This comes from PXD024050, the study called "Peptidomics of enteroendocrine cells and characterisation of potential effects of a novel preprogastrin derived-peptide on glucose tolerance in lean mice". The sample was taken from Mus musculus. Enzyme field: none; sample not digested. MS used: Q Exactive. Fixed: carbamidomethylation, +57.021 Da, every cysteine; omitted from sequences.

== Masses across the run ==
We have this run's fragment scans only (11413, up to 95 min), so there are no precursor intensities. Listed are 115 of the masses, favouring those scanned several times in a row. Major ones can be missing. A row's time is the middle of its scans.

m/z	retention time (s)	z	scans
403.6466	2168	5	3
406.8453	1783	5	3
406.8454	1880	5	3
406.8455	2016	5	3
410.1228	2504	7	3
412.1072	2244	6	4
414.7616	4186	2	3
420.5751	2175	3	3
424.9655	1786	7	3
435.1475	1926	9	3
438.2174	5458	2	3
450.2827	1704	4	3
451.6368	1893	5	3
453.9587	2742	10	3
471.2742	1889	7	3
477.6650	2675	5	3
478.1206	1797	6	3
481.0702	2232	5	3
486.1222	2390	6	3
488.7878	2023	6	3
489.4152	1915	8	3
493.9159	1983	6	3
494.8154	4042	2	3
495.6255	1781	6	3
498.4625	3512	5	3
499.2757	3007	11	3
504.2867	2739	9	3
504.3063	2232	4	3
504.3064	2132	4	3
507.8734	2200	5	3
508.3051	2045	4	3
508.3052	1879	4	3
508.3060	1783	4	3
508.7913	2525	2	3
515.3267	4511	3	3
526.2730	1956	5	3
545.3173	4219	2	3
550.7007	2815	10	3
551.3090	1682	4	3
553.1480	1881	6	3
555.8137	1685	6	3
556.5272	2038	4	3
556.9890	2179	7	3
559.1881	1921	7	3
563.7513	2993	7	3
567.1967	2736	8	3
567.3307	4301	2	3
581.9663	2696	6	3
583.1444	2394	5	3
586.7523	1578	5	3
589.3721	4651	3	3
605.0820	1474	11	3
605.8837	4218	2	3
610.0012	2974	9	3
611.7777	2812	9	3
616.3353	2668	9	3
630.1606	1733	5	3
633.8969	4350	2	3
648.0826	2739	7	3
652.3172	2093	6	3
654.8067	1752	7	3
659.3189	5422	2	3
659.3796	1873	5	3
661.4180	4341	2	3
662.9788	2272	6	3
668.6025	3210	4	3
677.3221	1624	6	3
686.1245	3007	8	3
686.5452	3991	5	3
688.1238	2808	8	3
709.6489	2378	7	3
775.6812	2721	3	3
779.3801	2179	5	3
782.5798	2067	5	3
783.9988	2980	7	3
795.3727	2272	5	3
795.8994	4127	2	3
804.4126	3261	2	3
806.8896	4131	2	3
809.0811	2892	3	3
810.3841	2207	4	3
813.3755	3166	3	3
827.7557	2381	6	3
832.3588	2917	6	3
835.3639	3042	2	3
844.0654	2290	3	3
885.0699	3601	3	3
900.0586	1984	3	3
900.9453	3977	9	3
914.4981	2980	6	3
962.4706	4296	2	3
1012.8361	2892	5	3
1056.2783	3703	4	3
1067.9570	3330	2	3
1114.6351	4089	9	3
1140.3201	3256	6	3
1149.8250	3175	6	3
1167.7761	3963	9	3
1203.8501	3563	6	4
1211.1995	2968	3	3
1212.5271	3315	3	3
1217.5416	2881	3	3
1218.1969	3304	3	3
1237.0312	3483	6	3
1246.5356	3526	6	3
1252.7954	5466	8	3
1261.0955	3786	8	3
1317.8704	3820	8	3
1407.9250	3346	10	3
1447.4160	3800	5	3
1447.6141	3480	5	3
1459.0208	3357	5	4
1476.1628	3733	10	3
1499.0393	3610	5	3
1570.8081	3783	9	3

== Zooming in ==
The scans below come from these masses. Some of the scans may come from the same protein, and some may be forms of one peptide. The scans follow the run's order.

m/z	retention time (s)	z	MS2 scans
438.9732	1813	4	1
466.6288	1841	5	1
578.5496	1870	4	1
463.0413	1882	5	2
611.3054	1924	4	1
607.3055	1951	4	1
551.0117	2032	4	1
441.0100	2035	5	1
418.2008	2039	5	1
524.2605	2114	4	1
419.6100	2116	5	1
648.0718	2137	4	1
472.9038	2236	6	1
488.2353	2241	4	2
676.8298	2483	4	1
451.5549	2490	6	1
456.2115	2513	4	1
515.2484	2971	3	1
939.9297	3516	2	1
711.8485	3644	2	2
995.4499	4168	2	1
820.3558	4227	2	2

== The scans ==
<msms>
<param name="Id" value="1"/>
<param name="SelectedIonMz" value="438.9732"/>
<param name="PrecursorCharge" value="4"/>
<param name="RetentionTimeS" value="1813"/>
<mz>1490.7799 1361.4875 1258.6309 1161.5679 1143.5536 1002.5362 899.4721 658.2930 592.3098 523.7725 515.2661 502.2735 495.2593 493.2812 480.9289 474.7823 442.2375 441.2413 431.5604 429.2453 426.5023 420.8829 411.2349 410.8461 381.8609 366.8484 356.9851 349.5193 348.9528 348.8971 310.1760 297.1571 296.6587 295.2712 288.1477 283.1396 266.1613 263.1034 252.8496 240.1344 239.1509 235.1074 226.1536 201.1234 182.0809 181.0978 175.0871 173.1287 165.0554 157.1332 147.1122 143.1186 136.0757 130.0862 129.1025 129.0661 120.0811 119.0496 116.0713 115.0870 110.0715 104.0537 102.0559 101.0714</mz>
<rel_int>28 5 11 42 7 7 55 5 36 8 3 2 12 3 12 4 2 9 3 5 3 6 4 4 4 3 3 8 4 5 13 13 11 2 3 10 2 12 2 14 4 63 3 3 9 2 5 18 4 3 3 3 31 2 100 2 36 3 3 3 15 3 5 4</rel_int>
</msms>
What each peak is: 182.0809: y1 +Y, 310.1760: y2 +K, 495.2593: y4 +GQ, 592.3098: y5 +P, 296.6587: y5^2+, 1490.7799: y12, 263.1034: b2 +DF, 442.2375: b7^2+, 523.7725: b8^2+ +Y, 349.5193: b8^3+, 1161.5679: b9 +D, 1258.6309: b10 +P, 288.1477: y5-NH3^2+, 515.2661: b8-NH3^2+, 1143.5536: b9-H2O, 235.1074: a2, 266.1613: int HK, 283.1396: int PGQ, 411.2349: int PGQK, 101.0714: imm. Q, 110.0715: imm. H, 120.0811: imm. F, 136.0757: imm. Y
Top hit: DFLKNHKYDPGQKY [firm]
Source protein: Gastricsin (Pgc, Q9D7R7)

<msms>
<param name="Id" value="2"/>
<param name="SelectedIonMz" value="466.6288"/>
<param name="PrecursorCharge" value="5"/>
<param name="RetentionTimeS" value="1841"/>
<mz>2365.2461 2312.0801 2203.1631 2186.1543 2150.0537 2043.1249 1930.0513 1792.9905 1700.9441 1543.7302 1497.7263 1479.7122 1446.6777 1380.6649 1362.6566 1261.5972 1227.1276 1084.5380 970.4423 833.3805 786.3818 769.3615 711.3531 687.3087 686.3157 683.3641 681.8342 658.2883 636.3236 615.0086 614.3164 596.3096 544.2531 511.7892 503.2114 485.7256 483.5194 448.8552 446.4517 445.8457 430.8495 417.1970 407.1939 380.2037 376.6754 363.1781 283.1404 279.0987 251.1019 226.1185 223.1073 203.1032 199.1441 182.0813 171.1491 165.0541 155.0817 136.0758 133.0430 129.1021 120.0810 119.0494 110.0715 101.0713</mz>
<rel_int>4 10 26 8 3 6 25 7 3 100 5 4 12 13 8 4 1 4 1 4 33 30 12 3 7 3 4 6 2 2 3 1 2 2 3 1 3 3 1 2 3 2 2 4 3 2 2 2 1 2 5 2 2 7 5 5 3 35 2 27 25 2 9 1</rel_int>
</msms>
What each peak is: 182.0813: y1 +Y, 686.3157: y6, 833.3805: y7 +F, 417.1970: y7^2+, 970.4423: y8 +H, 485.7256: y8^2+, 1261.5972: y10 +KY, 1446.6777: y12 +GQ, 1543.7302: y13 +P, 380.2037: b3 +KNH, 786.3818: b6 +KYD, 279.0987: y2-H2O, 226.1185: b2-NH3, 363.1781: b3-NH3, 769.3615: b6-NH3, 1479.7122: b12-NH3, 155.0817: int PG, 283.1404: int PGQ, 407.1939: int KYD, 544.2531: int HKYD, 711.3531: int PGQKYH, 101.0713: imm. Q, 110.0715: imm. H, 120.0810: imm. F, 136.0758: imm. Y
Top hit: KNHKYDPGQKYHFGKFGDY [good]
Source protein: Gastricsin (Pgc, Q9D7R7)

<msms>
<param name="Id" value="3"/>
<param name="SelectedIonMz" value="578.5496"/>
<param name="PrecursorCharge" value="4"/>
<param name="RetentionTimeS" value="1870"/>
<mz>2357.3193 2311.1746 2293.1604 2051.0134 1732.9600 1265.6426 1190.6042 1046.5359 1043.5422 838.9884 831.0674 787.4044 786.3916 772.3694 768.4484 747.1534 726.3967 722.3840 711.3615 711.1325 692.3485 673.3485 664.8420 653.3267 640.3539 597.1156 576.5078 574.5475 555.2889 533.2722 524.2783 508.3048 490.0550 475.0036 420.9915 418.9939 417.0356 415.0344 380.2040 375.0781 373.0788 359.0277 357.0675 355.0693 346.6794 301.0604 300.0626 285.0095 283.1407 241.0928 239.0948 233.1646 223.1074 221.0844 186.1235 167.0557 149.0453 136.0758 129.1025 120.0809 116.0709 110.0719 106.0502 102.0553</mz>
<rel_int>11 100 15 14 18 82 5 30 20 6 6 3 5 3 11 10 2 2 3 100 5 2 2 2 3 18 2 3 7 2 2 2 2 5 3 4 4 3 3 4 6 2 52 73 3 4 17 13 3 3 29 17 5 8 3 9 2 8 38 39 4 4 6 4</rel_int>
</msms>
What each peak is: 223.1074: y2 +FG, 555.2889: y5 +FGK, 692.3485: y6 +H, 346.6794: y6^2+, 1265.6426: y11, 772.3694: y13^2+ +YD, 2051.0134: y17, 640.3539: b5, 768.4484: b6 +K, 1046.5359: b8 +YD, 664.8420: b11^2+ +PGQ, 186.1235: b3-H2O^2+, 233.1646: a2, 2311.1746: parent, 283.1407: int PGQ, 380.2040: int KNH, 110.0719: imm. H, 120.0809: imm. F, 136.0758: imm. Y
Top hit: FLKNHKYDPGQKYHFGKFG [good]
Source protein: Gastricsin (Pgc, Q9D7R7)

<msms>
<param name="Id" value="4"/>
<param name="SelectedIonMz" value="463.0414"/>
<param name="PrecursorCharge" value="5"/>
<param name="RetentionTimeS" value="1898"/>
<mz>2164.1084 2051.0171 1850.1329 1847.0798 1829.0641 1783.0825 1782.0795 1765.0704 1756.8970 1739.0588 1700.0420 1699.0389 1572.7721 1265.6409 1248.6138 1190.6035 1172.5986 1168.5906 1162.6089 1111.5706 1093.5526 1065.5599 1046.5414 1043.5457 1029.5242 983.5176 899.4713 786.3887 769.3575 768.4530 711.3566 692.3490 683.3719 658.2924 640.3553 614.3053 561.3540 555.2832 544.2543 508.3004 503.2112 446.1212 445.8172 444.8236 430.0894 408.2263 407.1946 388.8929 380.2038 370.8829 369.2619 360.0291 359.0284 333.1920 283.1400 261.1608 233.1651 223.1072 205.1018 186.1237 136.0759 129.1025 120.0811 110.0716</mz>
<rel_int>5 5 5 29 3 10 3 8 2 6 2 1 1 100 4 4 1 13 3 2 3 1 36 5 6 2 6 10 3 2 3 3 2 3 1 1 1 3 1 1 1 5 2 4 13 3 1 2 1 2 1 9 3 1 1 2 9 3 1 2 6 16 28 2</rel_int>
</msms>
The same neutral mass as scan 3, at another charge and at about the same time. The peaks in common include that scan's b5, b6, b8, y2, y6, y11 and y17.
What each peak is: 223.1072: y2 +FG, 408.2263: y4 +GK, 692.3490: y6 +HF, 983.5176: y8 +KY, 1111.5706: y9 +Q, 1168.5906: y10 +G, 1265.6409: y11 +P, 2051.0171: y17, 2164.1084: y18 +L, 261.1608: b2 +FL, 640.3553: b5 +KNH, 768.4530: b6 +K, 1046.5414: b8 +YD, 1756.8970: b14, 333.1920: y3-H2O, 1248.6138: y11-NH3, 186.1237: b3-H2O^2+, 1029.5242: b8-NH3, 233.1651: a2, 283.1400: int PGQ, 380.2038: int KNH, 407.1946: int KYD, 508.3004: int KNHK, 544.2543: int HKYD, 711.3566: int PGQKYH, 110.0716: imm. H, 120.0811: imm. F, 136.0759: imm. Y
Top hit: FLKNHKYDPGQKYHFGKFG [firm]
Source protein: Gastricsin (Pgc, Q9D7R7)

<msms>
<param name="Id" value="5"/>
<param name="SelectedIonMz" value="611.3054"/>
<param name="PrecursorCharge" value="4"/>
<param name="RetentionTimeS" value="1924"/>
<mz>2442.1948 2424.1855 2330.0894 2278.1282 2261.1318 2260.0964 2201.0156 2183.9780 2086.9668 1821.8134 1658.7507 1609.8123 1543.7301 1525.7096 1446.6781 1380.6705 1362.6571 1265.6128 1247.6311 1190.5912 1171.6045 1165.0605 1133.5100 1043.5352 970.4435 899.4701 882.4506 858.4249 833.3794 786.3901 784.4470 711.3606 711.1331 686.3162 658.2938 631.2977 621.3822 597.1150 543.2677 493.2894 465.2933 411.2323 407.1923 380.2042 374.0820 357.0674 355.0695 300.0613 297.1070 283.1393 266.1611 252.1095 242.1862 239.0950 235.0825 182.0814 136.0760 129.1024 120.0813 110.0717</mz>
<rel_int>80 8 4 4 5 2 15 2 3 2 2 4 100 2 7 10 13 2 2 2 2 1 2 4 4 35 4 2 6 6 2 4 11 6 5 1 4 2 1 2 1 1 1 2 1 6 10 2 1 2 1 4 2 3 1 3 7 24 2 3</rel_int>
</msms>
Compared with scan 2, the neutral mass is about 113.08 Da heavier. Shared peaks include scan 2's y1, y6, y7, y8, y12 and y13. Moved by the same mass: that scan's b3 to 493.2894 (b4 here), b6 to 899.4701 (b7 here).
What each peak is: 182.0814: y1 +Y, 297.1070: y2 +D, 686.3162: y6, 833.3794: y7 +F, 970.4435: y8 +H, 1133.5100: y9 +Y, 631.2977: y10^2+ +K, 1446.6781: y12 +GQ, 1543.7301: y13 +P, 1658.7507: y14 +D, 1821.8134: y15 +Y, 2086.9668: y17 +HK, 2201.0156: y18 +N, 1165.0605: y19^2+ +K, 242.1862: b2 +LK, 493.2894: b4 +NH, 621.3822: b5 +K, 784.4470: b6 +Y, 899.4701: b7 +D, 1609.8123: b13, 2261.1318: b19, 1525.7096: y13-H2O, 2183.9780: y18-NH3, 882.4506: b7-NH3, 465.2933: a4, 2442.1948: parent, 252.1095: int NH, 266.1611: int HK, 283.1393: int PGQ, 380.2042: int KNH, 407.1923: int KYD, 411.2323: int PGQK, 543.2677: int NHKY, 711.3606: int PGQKYH, 110.0717: imm. H, 120.0813: imm. F, 136.0760: imm. Y
Top hit: LKNHKYDPGQKYHFGKFGDY [firm]
Source protein: Gastricsin (Pgc, Q9D7R7)

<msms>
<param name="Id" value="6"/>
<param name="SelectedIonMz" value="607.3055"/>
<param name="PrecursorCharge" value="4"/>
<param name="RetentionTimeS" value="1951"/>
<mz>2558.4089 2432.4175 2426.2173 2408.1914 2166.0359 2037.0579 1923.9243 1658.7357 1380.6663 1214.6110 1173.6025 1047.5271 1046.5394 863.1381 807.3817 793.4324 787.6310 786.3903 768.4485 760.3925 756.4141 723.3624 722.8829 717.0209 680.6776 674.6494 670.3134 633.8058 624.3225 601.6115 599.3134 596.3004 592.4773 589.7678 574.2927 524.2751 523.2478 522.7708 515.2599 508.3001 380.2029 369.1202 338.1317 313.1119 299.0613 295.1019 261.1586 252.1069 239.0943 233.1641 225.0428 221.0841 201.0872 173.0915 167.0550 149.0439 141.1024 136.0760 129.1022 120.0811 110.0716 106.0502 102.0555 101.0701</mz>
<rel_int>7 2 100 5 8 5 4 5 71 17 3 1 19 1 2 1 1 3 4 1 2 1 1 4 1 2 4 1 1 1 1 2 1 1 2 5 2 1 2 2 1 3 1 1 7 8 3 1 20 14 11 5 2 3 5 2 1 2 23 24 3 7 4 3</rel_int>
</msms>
Against scan 4, the neutral mass is about 115.02 Da heavier. Recurring here: scan 4's b2, b6 and b8. Shifted by that mass: scan 4's y2 to 338.1317 (y3 here), y4 to 523.2478 (y5 here), y6 to 807.3817 (y7 here), y11 to 1380.6663 (y12 here), y17 to 2166.0359 (y18 here).
What each peak is: 338.1317: y3 +FGD, 523.2478: y5 +GK, 670.3134: y6 +F, 807.3817: y7 +H, 1380.6663: y12, 1658.7357: y14 +YD, 596.3004: y15^3+ +K, 1923.9243: y16 +H, 2166.0359: y18 +KN, 760.3925: y19^3+ +L, 261.1586: b2 +FL, 768.4485: b6, 1046.5394: b8 +YD, 633.8058: y11-NH3^2+, 515.2599: b8-NH3^2+, 233.1641: a2, 380.2029: int KNH, 508.3001: int KNHK, 574.2927: int PGQKY, 101.0701: imm. Q, 110.0716: imm. H, 120.0811: imm. F, 136.0760: imm. Y
Top hit: FLKNHKYDPGQKYHFGKFGD [firm]
Source protein: Gastricsin (Pgc, Q9D7R7)

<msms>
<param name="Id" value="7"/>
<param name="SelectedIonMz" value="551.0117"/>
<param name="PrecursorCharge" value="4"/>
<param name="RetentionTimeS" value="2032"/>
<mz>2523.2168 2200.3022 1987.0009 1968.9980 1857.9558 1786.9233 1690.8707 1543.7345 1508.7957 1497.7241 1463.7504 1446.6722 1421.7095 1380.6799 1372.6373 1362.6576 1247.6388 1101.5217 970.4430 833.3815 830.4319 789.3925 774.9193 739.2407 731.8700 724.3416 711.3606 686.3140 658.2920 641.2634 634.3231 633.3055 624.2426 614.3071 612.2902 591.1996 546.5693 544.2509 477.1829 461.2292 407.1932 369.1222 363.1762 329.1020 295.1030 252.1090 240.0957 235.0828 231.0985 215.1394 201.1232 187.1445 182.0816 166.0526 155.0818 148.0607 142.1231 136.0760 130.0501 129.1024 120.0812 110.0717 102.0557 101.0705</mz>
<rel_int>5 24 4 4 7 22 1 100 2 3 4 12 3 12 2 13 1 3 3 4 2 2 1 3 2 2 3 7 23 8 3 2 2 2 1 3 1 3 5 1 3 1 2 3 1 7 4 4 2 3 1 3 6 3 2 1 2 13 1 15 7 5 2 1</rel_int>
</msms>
Relative to scan 2, the neutral mass is about 128.09 Da lighter. Shared peaks include that scan's y1, y6, y7, y8, y12 and y13. Moved by the same mass: that scan's b3 to 252.1090 (b2 here), b6 to 658.2920 (b5 here).
What each peak is: 182.0816: y1 +Y, 686.3140: y6, 833.3815: y7 +F, 970.4430: y8 +H, 1446.6722: y12, 1543.7345: y13 +P, 252.1090: b2 +NH, 658.2920: b5 +KYD, 1372.6373: y11-NH3, 235.0828: b2-NH3, 363.1762: b3-NH3, 641.2634: b5-NH3, 155.0818: int PG, 407.1932: int KYD, 544.2509: int HKYD, 711.3606: int PGQKYH, 101.0705: imm. Q, 110.0717: imm. H, 120.0812: imm. F, 136.0760: imm. Y
Top hit: NHKYDPGQKYHFGKFGDY [good]
Source protein: Gastricsin (Pgc, Q9D7R7)

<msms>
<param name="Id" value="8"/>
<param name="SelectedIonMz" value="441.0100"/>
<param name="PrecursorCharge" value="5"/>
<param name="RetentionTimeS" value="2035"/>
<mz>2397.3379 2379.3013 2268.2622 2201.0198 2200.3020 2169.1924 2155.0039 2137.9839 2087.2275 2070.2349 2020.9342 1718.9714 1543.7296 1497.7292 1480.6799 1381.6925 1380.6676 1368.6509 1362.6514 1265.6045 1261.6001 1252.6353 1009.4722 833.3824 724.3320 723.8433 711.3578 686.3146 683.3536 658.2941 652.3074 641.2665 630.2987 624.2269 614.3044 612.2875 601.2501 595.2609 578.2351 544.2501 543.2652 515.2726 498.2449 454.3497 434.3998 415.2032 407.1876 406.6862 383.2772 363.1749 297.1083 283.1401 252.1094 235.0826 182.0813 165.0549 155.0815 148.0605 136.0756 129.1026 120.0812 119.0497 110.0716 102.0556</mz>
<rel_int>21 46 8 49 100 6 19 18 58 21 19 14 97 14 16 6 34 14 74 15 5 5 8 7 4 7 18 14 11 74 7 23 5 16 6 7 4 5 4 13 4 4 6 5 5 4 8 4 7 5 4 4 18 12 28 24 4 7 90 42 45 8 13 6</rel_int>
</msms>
Same neutral mass as scan 7, in a different charge state and at about the same time. Shared peaks include scan 7's b2, b5, y1, y6, y7 and y13.
What each peak is: 182.0813: y1 +Y, 297.1083: y2 +D, 686.3146: y6, 833.3824: y7 +F, 1261.6001: y10 +KYH, 723.8433: y12^2+ +GQ, 1543.7296: y13 +P, 252.1094: b2 +NH, 543.2652: b4 +KY, 658.2941: b5 +D, 406.6862: b7^2+ +PG, 1368.6509: b11, 235.0826: b2-NH3, 363.1749: b3-NH3, 641.2665: b5-NH3, 515.2726: a4, 630.2987: a5, 2201.0198: parent, 283.1401: int PGQ, 544.2501: int HKYD, 711.3578: int PGQKYH, 110.0716: imm. H, 120.0812: imm. F, 136.0756: imm. Y
Top hit: NHKYDPGQKYHFGKFGDY [firm]
Source protein: Gastricsin (Pgc, Q9D7R7)

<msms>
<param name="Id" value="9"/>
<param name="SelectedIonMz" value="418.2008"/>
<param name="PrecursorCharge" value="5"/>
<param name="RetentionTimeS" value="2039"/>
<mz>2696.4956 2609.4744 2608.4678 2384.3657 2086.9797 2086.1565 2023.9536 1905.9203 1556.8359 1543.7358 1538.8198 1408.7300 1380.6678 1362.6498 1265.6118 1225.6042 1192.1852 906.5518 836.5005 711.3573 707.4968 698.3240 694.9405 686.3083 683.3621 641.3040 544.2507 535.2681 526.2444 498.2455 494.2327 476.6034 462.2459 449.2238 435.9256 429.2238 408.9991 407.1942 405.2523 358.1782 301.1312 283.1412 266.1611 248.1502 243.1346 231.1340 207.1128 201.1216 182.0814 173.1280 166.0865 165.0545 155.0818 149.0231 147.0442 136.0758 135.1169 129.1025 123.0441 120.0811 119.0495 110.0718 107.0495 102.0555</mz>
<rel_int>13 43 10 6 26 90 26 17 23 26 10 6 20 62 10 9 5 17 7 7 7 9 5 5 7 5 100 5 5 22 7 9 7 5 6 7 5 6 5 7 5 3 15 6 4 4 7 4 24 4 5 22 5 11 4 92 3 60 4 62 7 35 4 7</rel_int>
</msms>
Against scan 8, this peptide measures about 114.05 Da lighter. Shared peaks include scan 8's y1, y6 and y13. Shifted by that mass: that scan's b4 to 429.2238 (b3 here), b5 to 544.2507 (b4 here).
What each peak is: 182.0814: y1 +Y, 686.3083: y6, 1543.7358: y13, 266.1611: b2 +HK, 429.2238: b3 +Y, 544.2507: b4 +D, 641.3040: b5 +P, 698.3240: b6 +G, 1905.9203: b16, 248.1502: b2-H2O, 526.2444: b4-H2O, 2086.9797: parent, 283.1412: int PGQ, 407.1942: int KYD, 711.3573: int PGQKYH, 110.0718: imm. H, 120.0811: imm. F, 136.0758: imm. Y
Top hit: HKYDPGQKYHFGKFGDY [good]
Source protein: Gastricsin (Pgc, Q9D7R7)

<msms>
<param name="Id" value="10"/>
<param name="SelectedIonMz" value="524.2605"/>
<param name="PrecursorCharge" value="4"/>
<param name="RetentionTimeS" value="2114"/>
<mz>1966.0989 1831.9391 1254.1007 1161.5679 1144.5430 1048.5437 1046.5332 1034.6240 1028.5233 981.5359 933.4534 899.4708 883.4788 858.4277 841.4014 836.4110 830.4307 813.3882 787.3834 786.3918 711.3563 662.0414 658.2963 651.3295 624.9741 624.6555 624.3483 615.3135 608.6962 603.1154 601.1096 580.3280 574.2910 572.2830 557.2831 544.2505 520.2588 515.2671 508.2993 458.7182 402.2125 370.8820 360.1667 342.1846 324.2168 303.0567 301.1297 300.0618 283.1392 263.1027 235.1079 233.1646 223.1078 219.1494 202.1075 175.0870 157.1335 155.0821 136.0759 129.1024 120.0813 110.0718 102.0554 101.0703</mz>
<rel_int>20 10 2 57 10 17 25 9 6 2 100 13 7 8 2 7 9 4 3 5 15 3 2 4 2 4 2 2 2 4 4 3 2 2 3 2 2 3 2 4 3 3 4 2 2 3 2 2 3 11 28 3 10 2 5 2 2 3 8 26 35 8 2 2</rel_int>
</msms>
Against scan 1, the neutral mass is about 341.15 Da heavier. Shared peaks include that scan's b2 and b9. Shifted by that mass: that scan's y2 to 651.3295 (y5 here), y4 to 836.4110 (y7 here), y5 to 933.4534 (y8 here), y12 to 1831.9391 (y15 here).
What each peak is: 223.1078: y2 +FG, 360.1667: y3 +H, 651.3295: y5 +KY, 836.4110: y7 +GQ, 933.4534: y8 +P, 1831.9391: y15, 263.1027: b2 +DF, 883.4788: b7, 1046.5332: b8 +Y, 1161.5679: b9 +D, 786.3918: b13^2+, 624.6555: b15^3+ +YH, 458.7182: y8-NH3^2+, 1028.5233: b8-H2O, 515.2671: b8-NH3^2+, 1144.5430: b9-NH3, 572.2830: b9-H2O^2+, 235.1079: a2, 155.0821: int PG, 283.1392: int PGQ, 301.1297: int YH, 508.2993: int KNHK, 544.2505: int HKYD, 557.2831: int QKYH, 711.3563: int PGQKYH, 101.0703: imm. Q, 110.0718: imm. H, 120.0813: imm. F, 136.0759: imm. Y
Top hit: DFLKNHKYDPGQKYHFG [firm]
Source protein: Gastricsin (Pgc, Q9D7R7)

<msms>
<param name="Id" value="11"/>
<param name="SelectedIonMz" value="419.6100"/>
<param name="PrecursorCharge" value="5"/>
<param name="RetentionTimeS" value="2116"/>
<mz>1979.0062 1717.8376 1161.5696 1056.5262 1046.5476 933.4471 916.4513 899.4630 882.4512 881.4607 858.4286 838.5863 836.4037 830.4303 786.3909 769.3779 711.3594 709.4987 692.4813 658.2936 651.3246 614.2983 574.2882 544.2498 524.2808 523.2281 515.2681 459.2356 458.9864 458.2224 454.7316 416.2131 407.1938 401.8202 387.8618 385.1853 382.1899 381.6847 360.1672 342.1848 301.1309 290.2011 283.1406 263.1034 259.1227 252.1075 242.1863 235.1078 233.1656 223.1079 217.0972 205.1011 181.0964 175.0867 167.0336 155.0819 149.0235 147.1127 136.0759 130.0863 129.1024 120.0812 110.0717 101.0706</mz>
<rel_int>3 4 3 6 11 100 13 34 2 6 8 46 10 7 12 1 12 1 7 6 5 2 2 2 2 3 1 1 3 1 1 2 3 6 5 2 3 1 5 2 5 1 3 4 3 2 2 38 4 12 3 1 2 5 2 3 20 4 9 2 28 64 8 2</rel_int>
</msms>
The same neutral mass as scan 10, at another charge and at about the same time. The peaks in common include that scan's b8, b9, b13^2+, y2, y3, y5, y7 and y8.
What each peak is: 223.1079: y2 +FG, 360.1672: y3 +H, 523.2281: y4 +Y, 651.3246: y5 +K, 836.4037: y7 +GQ, 933.4471: y8 +P, 1979.0062: y16, 263.1034: b2 +DF, 1046.5476: b8, 1161.5696: b9 +D, 387.8618: b9^3+, 786.3909: b13^2+, 381.6847: y6-NH3^2+, 515.2681: b8-NH3^2+, 1717.8376: b14-NH3, 235.1078: a2, 155.0819: int PG, 242.1863: int LK, 252.1075: int NH, 283.1406: int PGQ, 301.1309: int YH, 407.1938: int KYD, 544.2498: int HKYD, 711.3594: int PGQKYH, 101.0706: imm. Q, 110.0717: imm. H, 120.0812: imm. F, 136.0759: imm. Y
Top hit: DFLKNHKYDPGQKYHFG [firm]
Source protein: Gastricsin (Pgc, Q9D7R7)

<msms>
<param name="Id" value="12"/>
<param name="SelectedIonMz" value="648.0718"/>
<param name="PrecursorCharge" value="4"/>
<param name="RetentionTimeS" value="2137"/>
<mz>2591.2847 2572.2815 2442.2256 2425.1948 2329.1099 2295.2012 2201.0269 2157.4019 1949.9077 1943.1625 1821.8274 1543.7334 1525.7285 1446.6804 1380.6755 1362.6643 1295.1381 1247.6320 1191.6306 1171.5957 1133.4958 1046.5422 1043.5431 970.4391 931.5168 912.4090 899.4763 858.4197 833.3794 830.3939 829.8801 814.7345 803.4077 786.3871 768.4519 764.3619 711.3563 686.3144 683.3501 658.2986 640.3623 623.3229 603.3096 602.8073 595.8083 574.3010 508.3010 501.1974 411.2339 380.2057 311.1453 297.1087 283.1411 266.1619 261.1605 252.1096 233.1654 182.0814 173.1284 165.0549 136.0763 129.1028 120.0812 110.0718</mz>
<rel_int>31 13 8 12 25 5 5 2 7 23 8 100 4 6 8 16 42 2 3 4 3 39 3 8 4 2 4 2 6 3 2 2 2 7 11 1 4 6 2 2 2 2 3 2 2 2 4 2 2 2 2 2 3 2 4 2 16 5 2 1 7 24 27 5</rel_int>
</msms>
Compared with scan 5, this peptide measures about 147.07 Da heavier. Recurring here: that scan's y6, y7, y8, y9, y12, y13, y15 and y18. Shifted by that mass: that scan's b4 to 640.3623 (b5 here), b5 to 768.4519 (b6 here), b6 to 931.5168 (b7 here), b7 to 1046.5422 (b8 here).
What each peak is: 182.0814: y1 +Y, 297.1087: y2 +D, 501.1974: y4 +FG, 686.3144: y6 +GK, 833.3794: y7 +F, 970.4391: y8 +H, 1133.4958: y9 +Y, 1446.6804: y12 +GQK, 1543.7334: y13 +P, 829.8801: y14^2+ +D, 1821.8274: y15 +Y, 1949.9077: y16 +K, 2201.0269: y18 +NH, 2329.1099: y19 +K, 2442.2256: y20 +L, 814.7345: y20^3+, 261.1605: b2 +FL, 640.3623: b5 +KNH, 768.4519: b6 +K, 931.5168: b7 +Y, 1046.5422: b8 +D, 803.4077: b20^3+, 1525.7285: y13-H2O, 2425.1948: y20-NH3, 623.3229: b5-NH3, 233.1654: a2, 1295.1381: parent^2+, 252.1096: int NH, 266.1619: int HK, 283.1411: int PGQ, 380.2057: int KNH, 411.2339: int PGQK, 508.3010: int KNHK, 574.3010: int PGQKY, 711.3563: int PGQKYH, 110.0718: imm. H, 120.0812: imm. F, 136.0763: imm. Y
Top hit: FLKNHKYDPGQKYHFGKFGDY [firm]
Source protein: Gastricsin (Pgc, Q9D7R7)

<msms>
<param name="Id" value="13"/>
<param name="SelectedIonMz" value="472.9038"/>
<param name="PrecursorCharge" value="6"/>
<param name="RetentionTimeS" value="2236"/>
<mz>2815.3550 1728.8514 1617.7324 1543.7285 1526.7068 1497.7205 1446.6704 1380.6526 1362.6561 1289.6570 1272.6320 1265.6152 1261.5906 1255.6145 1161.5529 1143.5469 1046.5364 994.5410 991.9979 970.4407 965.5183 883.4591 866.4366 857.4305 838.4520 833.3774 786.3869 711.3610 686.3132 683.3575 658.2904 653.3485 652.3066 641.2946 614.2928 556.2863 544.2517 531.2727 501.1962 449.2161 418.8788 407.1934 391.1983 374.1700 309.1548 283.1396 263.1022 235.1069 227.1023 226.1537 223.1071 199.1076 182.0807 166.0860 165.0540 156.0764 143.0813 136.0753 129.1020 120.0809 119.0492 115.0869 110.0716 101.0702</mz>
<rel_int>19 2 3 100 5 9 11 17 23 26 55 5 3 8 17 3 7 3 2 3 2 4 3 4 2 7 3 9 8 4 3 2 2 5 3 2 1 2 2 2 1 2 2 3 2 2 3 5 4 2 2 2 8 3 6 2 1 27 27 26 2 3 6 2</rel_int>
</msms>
Compared with scan 12, this peptide measures about 243.12 Da heavier. Recurring here: scan 12's y1, y4, y6, y7, y8, y12 and y13. Shifted by that mass: that scan's b8 to 1289.6570 (b10 here).
What each peak is: 182.0807: y1 +Y, 501.1962: y4 +FGD, 686.3132: y6 +GK, 833.3774: y7 +F, 970.4407: y8 +H, 1261.5906: y10 +KY, 1446.6704: y12 +GQ, 1543.7285: y13 +P, 391.1983: b3 +KDF, 1289.6570: b10, 786.3869: b13^2+ +PGQ, 1526.7068: y13-NH3, 227.1023: b2-NH3, 374.1700: b3-NH3, 866.4366: b7-NH3, 994.5410: b8-NH3, 1272.6320: b10-NH3, 991.9979: b16-NH3^2+, 235.1069: int DF-CO, 263.1022: int DF, 283.1396: int PGQ, 407.1934: int KYD, 544.2517: int HKYD, 101.0702: imm. Q, 110.0716: imm. H, 120.0809: imm. F, 136.0753: imm. Y
Top hit: KDFLKNHKYDPGQKYHFGKFGDY [good]
Source protein: Gastricsin (Pgc, Q9D7R7)

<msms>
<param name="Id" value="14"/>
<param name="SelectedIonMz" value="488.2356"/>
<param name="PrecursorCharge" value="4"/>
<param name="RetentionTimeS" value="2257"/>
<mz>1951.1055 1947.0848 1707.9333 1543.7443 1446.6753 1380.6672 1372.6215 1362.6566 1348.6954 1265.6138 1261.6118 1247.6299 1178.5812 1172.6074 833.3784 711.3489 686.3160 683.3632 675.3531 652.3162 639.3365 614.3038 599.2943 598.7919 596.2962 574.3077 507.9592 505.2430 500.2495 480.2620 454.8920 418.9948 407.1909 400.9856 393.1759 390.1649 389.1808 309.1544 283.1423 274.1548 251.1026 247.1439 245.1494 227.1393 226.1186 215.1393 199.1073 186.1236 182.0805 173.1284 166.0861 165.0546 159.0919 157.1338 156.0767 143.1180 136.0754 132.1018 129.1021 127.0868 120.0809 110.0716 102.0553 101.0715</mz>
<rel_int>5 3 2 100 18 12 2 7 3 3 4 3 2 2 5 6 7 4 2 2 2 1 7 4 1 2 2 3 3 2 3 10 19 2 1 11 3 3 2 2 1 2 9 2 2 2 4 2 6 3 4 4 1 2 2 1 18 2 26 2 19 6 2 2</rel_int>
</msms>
Against scan 9, the neutral mass is about 137.05 Da lighter. The peaks in common include scan 9's y1, y6 and y13. Moved by the same mass: that scan's b4 to 407.1909 (b3 here).
What each peak is: 182.0805: y1 +Y, 686.3160: y6, 833.3784: y7 +F, 1261.6118: y10 +KYH, 1446.6753: y12 +GQ, 1543.7443: y13 +P, 407.1909: b3 +KYD, 1372.6215: y11-NH3, 274.1548: b2-H2O, 389.1808: b3-H2O, 390.1649: b3-NH3, 652.3162: b11-H2O^2+, 186.1236: int GK, 480.2620: int FGKF, 101.0715: imm. Q, 110.0716: imm. H, 120.0809: imm. F, 136.0754: imm. Y
Top hit: KYDPGQKYHFGKFGDY [good]
Source protein: Gastricsin (Pgc, Q9D7R7)

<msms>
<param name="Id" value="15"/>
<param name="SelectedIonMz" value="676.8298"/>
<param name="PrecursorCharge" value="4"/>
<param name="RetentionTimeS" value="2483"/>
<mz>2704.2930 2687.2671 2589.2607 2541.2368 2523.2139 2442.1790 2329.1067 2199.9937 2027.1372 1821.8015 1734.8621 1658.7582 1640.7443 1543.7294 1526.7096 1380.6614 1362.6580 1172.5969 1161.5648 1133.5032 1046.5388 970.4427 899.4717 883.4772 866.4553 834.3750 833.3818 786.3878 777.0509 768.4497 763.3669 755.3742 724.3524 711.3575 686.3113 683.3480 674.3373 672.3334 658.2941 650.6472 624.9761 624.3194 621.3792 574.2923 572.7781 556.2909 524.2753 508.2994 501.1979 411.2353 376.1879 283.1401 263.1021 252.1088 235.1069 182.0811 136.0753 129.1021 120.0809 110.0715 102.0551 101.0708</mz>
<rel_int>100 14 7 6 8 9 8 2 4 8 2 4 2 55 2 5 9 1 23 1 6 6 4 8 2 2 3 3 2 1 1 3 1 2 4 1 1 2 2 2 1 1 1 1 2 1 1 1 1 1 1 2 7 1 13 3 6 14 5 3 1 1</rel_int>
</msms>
Against scan 12, the neutral mass is about 115.03 Da heavier. Recurring here: that scan's y6, y7, y8, y9, y13, y15, y19 and y20. Moved by the same mass: scan 12's b2 to 376.1879 (b3 here), b6 to 883.4772 (b7 here), b7 to 1046.5388 (b8 here), b8 to 1161.5648 (b9 here).
What each peak is: 182.0811: y1 +Y, 501.1979: y4 +FGD, 686.3113: y6 +GK, 833.3818: y7 +F, 970.4427: y8 +H, 1133.5032: y9 +Y, 1543.7294: y13, 1658.7582: y14 +D, 1821.8015: y15 +Y, 650.6472: y16^3+ +K, 2329.1067: y19 +KNH, 777.0509: y19^3+, 2442.1790: y20 +L, 2589.2607: y21 +F, 263.1021: b2 +DF, 376.1879: b3 +L, 755.3742: b6 +KNH, 883.4772: b7 +K, 1046.5388: b8 +Y, 1161.5648: b9 +D, 1734.8621: b14, 2523.2139: b21, 1526.7096: y13-NH3, 763.3669: y13-H2O^2+, 1640.7443: y14-H2O, 866.4553: b7-NH3, 572.7781: b9-NH3^2+, 235.1069: a2, 672.3334: parent-H2O^4+, 2704.2930: parent, 252.1088: int NH, 283.1401: int PGQ, 411.2353: int PGQK, 508.2994: int KNHK, 711.3575: int PGQKYH, 101.0708: imm. Q, 110.0715: imm. H, 120.0809: imm. F, 136.0753: imm. Y
Top hit: DFLKNHKYDPGQKYHFGKFGDY [firm]
Source protein: Gastricsin (Pgc, Q9D7R7)

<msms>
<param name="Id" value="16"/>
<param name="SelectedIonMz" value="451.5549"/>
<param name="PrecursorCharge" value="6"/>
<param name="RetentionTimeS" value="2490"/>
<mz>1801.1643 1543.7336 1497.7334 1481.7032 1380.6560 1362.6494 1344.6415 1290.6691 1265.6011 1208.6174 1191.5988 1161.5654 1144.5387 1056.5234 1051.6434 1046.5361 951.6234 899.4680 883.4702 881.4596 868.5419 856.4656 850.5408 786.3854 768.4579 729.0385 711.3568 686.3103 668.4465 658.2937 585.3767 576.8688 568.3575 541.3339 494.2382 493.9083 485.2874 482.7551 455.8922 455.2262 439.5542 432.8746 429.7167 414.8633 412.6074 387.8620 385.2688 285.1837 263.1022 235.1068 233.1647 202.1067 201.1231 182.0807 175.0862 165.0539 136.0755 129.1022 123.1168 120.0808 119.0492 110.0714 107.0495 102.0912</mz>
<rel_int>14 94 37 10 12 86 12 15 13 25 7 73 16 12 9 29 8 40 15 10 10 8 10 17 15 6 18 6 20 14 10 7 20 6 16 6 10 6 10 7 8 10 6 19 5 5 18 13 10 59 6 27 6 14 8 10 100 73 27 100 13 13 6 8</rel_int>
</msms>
The same neutral mass as scan 15, at another charge and at about the same time. Shared peaks include that scan's b2, b7, b8, b9, y1, y6 and y13.
What each peak is: 182.0807: y1 +Y, 686.3103: y6, 1543.7336: y13, 263.1022: b2 +DF, 883.4702: b7, 1046.5361: b8 +Y, 1161.5654: b9 +D, 387.8620: b9^3+, 1144.5387: b9-NH3, 235.1068: a2, 711.3568: int PGQKYH, 110.0714: imm. H, 120.0808: imm. F, 136.0755: imm. Y
Top hit: DFLKNHKYDPGQKYHFGKFGDY [good]
Source protein: Gastricsin (Pgc, Q9D7R7)

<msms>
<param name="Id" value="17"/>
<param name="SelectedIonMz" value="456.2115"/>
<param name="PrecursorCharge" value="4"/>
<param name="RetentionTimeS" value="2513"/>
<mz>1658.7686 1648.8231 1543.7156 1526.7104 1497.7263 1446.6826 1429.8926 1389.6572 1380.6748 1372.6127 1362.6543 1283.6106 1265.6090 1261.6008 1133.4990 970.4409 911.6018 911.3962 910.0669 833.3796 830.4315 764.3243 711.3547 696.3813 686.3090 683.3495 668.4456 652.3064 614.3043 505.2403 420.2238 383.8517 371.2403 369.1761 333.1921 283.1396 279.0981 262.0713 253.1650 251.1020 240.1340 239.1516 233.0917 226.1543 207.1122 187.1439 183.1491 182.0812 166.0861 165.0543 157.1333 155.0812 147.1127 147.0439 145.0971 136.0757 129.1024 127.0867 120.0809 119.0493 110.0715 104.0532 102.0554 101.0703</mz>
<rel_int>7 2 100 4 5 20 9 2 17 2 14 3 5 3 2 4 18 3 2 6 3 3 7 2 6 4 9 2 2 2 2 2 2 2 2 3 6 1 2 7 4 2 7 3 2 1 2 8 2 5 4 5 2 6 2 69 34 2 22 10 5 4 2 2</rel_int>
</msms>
Compared with scan 14, the neutral mass is about 128.10 Da lighter. Shared peaks include that scan's y1, y6, y7, y10, y12 and y13. Shifted by that mass: scan 14's b3 to 279.0981 (b2 here).
What each peak is: 182.0812: y1 +Y, 686.3090: y6, 833.3796: y7 +F, 970.4409: y8 +H, 1133.4990: y9 +Y, 1261.6008: y10 +K, 1389.6572: y11 +Q, 1446.6826: y12 +G, 1543.7156: y13 +P, 1658.7686: y14 +D, 279.0981: b2 +YD, 1372.6127: y11-NH3, 1526.7104: y13-NH3, 652.3064: b11-H2O^2+, 251.1020: a2, 127.0867: int PG-CO, 155.0812: int PG, 283.1396: int PGQ, 333.1921: int FGK, 420.2238: int QKY, 711.3547: int PGQKYH, 101.0703: imm. Q, 110.0715: imm. H, 120.0809: imm. F, 136.0757: imm. Y
Top hit: YDPGQKYHFGKFGDY [firm]
Source protein: Gastricsin (Pgc, Q9D7R7)

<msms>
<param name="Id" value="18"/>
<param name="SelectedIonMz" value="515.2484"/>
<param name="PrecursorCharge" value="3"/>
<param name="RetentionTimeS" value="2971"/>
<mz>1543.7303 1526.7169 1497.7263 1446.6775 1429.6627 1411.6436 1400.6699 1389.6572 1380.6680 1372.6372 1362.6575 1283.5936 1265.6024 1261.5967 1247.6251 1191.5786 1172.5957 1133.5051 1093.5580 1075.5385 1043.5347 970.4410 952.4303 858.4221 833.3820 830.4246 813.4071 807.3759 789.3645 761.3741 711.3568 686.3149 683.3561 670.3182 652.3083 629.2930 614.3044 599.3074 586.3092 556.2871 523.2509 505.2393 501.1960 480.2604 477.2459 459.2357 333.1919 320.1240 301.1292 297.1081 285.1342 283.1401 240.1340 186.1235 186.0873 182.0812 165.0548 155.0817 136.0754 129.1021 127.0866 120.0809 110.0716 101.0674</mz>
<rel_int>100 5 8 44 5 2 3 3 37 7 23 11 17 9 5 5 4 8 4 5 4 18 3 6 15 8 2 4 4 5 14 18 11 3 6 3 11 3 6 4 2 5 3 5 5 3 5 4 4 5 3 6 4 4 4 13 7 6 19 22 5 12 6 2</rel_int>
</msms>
Against scan 17, this peptide measures about 278.09 Da lighter. The peaks in common include that scan's y1, y6, y7, y8, y9, y10, y11 and y12.
What each peak is: 182.0812: y1 +Y, 297.1081: y2 +D, 501.1960: y4 +FG, 629.2930: y5 +K, 686.3149: y6 +G, 833.3820: y7 +F, 970.4410: y8 +H, 1133.5051: y9 +Y, 1261.5967: y10 +K, 1389.6572: y11 +Q, 1446.6775: y12 +G, 155.0817: b2 +PG, 283.1401: b3 +Q, 711.3568: b6 +KYH, 858.4221: b7 +F, 1043.5347: b9 +GK, 1247.6251: b11 +FG, 1362.6575: b12 +D, 952.4303: y8-H2O, 1372.6372: y11-NH3, 1429.6627: y12-NH3, 556.2871: b5-H2O, 1172.5957: b10-H2O, 127.0866: a2, 830.4246: a7, 1543.7303: parent, 186.0873: int GQ, 186.1235: int GK, 285.1342: int HF, 301.1292: int YH, 320.1240: int FGD, 333.1919: int FGK, 477.2459: int GQKY, 480.2604: int FGKF, 110.0716: imm. H, 120.0809: imm. F, 136.0754: imm. Y
Top hit: PGQKYHFGKFGDY [firm]
Source protein: Gastricsin (Pgc, Q9D7R7)

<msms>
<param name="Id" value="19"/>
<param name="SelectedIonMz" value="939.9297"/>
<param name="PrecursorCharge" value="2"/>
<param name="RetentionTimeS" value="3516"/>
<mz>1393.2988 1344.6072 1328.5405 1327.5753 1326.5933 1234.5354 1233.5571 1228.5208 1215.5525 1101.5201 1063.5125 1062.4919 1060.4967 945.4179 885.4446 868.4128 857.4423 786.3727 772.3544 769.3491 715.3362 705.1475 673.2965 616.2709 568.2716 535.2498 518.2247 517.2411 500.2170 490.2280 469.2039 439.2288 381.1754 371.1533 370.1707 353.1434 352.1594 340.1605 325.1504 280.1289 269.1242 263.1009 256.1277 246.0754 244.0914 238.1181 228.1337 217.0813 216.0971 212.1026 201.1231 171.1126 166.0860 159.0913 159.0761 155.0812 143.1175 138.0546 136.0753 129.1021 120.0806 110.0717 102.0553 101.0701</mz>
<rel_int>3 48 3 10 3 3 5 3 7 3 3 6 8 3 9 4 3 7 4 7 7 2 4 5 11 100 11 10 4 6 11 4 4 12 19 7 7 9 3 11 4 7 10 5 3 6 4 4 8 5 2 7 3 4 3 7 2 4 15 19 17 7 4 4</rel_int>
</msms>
What each peak is: 166.0860: y1 +F, 280.1289: y2 +N, 381.1754: y3 +T, 535.2498: y5 +PG, 439.2288: b4, 568.2716: b5 +E, 715.3362: b6 +F, 772.3544: b7 +G, 885.4446: b8 +L, 1101.5201: b10 +SE, 1215.5525: b11 +N, 1344.6072: b12 +E, 263.1009: y2-NH3, 517.2411: y5-H2O, 518.2247: y5-NH3, 868.4128: b8-NH3, 1326.5933: b12-H2O, 1327.5753: b12-NH3, 143.1175: int GL-CO, 155.0812: int PG, 159.0761: int GT, 171.1126: int GL, 201.1231: int LS, 212.1026: int PN, 216.0971: int TN, 217.0813: int SE, 238.1181: int PGT-H2O, 244.0914: int EN, 256.1277: int PGT, 340.1605: int PNQ, 370.1707: int PGTN, 469.2039: int PNQE, 616.2709: int PNQEF, 673.2965: int PNQEFG, 101.0701: imm. Q, 102.0553: imm. E, 120.0806: imm. F
Top hit: VPNQEFGLSENEPGTNF [firm]
Source protein: Gastricsin (Pgc, Q9D7R7)

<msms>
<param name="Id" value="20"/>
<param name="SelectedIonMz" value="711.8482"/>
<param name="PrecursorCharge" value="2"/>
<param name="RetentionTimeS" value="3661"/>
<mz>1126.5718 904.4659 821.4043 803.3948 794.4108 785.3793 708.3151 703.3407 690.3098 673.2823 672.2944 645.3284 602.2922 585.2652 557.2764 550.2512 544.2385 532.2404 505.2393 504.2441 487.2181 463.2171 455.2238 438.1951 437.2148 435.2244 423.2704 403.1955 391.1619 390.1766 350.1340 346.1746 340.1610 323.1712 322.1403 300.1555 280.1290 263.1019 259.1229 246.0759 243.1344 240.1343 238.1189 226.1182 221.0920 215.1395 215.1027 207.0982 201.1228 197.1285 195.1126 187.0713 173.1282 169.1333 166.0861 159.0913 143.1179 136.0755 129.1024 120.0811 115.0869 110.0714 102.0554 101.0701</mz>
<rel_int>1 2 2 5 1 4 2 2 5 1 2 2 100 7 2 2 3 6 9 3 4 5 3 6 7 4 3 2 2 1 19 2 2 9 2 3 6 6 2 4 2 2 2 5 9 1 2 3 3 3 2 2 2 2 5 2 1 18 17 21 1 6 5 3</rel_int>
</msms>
What each peak is: 166.0861: y1 +F, 280.1290: y2 +N, 505.2393: y4 +PQ, 602.2922: y5 +P, 703.3407: y6 +T, 221.0920: b2 +YG, 350.1340: b3 +E, 463.2171: b4 +I, 550.2512: b5 +S, 821.4043: b8 +IGT, 263.1019: y2-NH3, 390.1766: y3-H2O, 391.1619: y3-NH3, 585.2652: y5-NH3, 532.2404: b5-H2O, 645.3284: b6-H2O, 803.3948: b8-H2O, 322.1403: a3, 435.2244: a4, 173.1282: int IS-CO, 187.0713: int GE, 195.1126: int PP, 201.1228: int IS, 215.1395: int EI-CO, 226.1182: int PQ, 243.1344: int EI, 300.1555: int GEI, 323.1712: int PPQ, 340.1610: int PQN, 437.2148: int PPQN, 101.0701: imm. Q, 102.0554: imm. E, 120.0811: imm. F, 136.0755: imm. Y
Top hit: YGEISIGTPPQNF [firm]
Source protein: Gastricsin (Pgc, Q9D7R7)

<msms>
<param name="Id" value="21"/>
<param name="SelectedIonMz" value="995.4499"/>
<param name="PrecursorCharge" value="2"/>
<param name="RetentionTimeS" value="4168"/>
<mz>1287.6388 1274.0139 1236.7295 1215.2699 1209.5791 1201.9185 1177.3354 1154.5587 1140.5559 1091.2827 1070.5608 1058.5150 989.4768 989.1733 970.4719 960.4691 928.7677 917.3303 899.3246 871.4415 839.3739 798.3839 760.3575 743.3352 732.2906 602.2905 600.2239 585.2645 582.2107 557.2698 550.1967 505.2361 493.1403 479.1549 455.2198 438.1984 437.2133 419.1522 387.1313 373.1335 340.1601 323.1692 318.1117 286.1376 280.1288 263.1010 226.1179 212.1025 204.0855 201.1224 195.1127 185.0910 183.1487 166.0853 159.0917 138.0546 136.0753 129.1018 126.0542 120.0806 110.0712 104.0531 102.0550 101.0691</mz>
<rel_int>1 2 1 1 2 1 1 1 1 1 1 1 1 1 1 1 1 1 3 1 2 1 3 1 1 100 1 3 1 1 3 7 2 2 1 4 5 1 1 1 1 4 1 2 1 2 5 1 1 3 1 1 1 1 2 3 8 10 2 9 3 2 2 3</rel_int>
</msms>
Compared with scan 20, this peptide measures about 567.20 Da heavier. Recurring here: that scan's y1, y2, y4 and y5. Shifted by that mass: that scan's b3 to 917.3303 (b8 here).
What each peak is: 166.0853: y1 +F, 280.1288: y2 +N, 505.2361: y4 +PQ, 602.2905: y5 +P, 760.3575: y7 +GT, 960.4691: y9 +SI, 318.1117: b3 +MDA, 917.3303: b8, 263.1010: y2-NH3, 585.2645: y5-NH3, 743.3352: y7-NH3, 387.1313: b4-H2O, 550.1967: b5-H2O, 899.3246: b8-H2O, 195.1127: int PP, 201.1224: int IS, 226.1179: int PQ, 323.1692: int PPQ, 340.1601: int PQN, 437.2133: int PPQN, 101.0691: imm. Q, 102.0550: imm. E, 104.0531: imm. M, 120.0806: imm. F, 136.0753: imm. Y
Top hit: MDASYYGEISIGTPPQNF [good]
Source protein: Gastricsin (Pgc, Q9D7R7)

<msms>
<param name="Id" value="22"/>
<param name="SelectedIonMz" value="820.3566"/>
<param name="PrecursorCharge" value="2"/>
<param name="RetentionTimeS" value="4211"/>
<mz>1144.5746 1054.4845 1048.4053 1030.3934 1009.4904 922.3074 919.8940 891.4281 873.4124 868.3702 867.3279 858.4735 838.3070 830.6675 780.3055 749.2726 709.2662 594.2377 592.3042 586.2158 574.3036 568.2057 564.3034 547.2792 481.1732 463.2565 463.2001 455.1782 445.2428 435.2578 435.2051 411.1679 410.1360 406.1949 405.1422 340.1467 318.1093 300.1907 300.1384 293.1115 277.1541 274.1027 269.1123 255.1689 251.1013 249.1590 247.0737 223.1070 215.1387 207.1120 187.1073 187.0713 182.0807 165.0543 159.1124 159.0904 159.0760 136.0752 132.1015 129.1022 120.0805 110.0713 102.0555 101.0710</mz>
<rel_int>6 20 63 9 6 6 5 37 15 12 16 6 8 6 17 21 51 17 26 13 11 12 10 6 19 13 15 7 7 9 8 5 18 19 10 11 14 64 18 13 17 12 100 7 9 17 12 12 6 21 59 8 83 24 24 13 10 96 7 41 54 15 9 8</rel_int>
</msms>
What each peak is: 182.0807: y1 +Y, 269.1123: y2 +S, 340.1467: y3 +A, 455.1782: y4 +D, 586.2158: y5 +M, 749.2726: y6 +Y, 1048.4053: y9 +PMA, 187.1073: b2 +SV, 300.1907: b3 +L, 463.2565: b4 +Y, 592.3042: b5 +E, 891.4281: b8 +PMA, 1054.4845: b9 +Y, 251.1013: y2-H2O, 568.2057: y5-H2O, 1030.3934: y9-H2O, 445.2428: b4-H2O, 873.4124: b8-H2O, 159.1124: a2, 435.2578: a4, 564.3034: a5, 159.0760: int AS, 187.0713: int DA, 247.0737: int MD, 249.1590: int LY-CO, 274.1027: int DAS, 277.1541: int LY, 293.1115: int YE, 300.1384: int PMA, 318.1093: int MDA, 405.1422: int MDAS, 406.1949: int LYE, 410.1360: int YMD, 463.2001: int PMAY, 481.1732: int AYMD, 594.2377: int PMAYM, 709.2662: int PMAYMD, 102.0555: imm. E, 136.0752: imm. Y
Top hit: SVLYEPMAYMDASY [firm]
Source protein: Gastricsin (Pgc, Q9D7R7)

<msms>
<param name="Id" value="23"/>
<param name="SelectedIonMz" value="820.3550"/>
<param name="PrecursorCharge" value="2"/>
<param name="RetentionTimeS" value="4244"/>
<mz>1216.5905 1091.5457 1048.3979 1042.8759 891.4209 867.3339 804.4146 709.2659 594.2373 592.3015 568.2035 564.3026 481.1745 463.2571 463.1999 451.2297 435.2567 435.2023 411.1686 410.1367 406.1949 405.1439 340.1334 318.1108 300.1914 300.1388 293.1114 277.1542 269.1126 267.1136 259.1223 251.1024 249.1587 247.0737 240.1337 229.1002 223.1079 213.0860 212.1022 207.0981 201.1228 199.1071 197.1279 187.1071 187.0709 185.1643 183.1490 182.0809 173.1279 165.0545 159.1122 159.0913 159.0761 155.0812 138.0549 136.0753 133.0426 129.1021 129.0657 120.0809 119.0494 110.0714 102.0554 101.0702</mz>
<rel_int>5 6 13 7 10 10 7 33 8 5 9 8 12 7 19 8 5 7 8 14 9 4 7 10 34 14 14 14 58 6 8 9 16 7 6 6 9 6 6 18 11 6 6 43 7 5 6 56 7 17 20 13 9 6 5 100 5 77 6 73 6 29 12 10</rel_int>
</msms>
The same precursor as scan 22. Recurring here: scan 22's b2, b3, b4, b5, b8, y1, y2 and y9.
What each peak is: 182.0809: y1 +Y, 269.1126: y2 +S, 1048.3979: y9, 187.1071: b2 +SV, 300.1914: b3 +L, 463.2571: b4 +Y, 592.3015: b5 +E, 891.4209: b8 +PMA, 251.1024: y2-H2O, 568.2035: y5-H2O, 159.1122: a2, 435.2567: a4, 564.3026: a5, 300.1388: int PMA, 318.1108: int MDA, 405.1439: int MDAS, 406.1949: int LYE, 410.1367: int YMD, 463.1999: int PMAY, 481.1745: int AYMD, 594.2373: int PMAYM, 709.2659: int PMAYMD, 102.0554: imm. E, 136.0753: imm. Y
Top hit: SVLYEPMAYMDASY [firm]
Source protein: Gastricsin (Pgc, Q9D7R7)

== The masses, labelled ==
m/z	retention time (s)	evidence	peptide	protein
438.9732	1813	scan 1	DFLKNHKYDPGQKY	Pgc
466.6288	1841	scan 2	KNHKYDPGQKYHFGKFGDY	Pgc
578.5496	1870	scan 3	FLKNHKYDPGQKYHFGKFG	Pgc
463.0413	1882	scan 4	FLKNHKYDPGQKYHFGKFG	Pgc
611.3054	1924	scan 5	LKNHKYDPGQKYHFGKFGDY	Pgc
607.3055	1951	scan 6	FLKNHKYDPGQKYHFGKFGD	Pgc
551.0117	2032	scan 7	NHKYDPGQKYHFGKFGDY	Pgc
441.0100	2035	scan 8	NHKYDPGQKYHFGKFGDY	Pgc
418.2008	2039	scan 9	HKYDPGQKYHFGKFGDY	Pgc
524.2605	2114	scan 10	DFLKNHKYDPGQKYHFG	Pgc
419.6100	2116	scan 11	DFLKNHKYDPGQKYHFG	Pgc
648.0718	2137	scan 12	FLKNHKYDPGQKYHFGKFGDY	Pgc
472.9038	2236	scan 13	KDFLKNHKYDPGQKYHFGKFGDY	Pgc
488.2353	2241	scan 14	KYDPGQKYHFGKFGDY	Pgc
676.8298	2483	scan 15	DFLKNHKYDPGQKYHFGKFGDY	Pgc
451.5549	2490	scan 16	DFLKNHKYDPGQKYHFGKFGDY	Pgc
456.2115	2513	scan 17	YDPGQKYHFGKFGDY	Pgc
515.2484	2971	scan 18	PGQKYHFGKFGDY	Pgc
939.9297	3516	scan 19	VPNQEFGLSENEPGTNF	Pgc
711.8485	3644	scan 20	YGEISIGTPPQNF	Pgc
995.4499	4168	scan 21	MDASYYGEISIGTPPQNF	Pgc
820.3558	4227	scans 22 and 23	SVLYEPMAYMDASY	Pgc

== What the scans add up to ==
- Scans 1, 2, 3, 4, 5, 6, 7, 8, 9, 10, 11, 12, 13, 14, 15, 16, 17, 18, 19, 20, 21, 22 and 23: 18 peptides of Gastricsin (Pgc, Q9D7R7). These scans cover residues 40-89 and 158-174 of its 392 residues.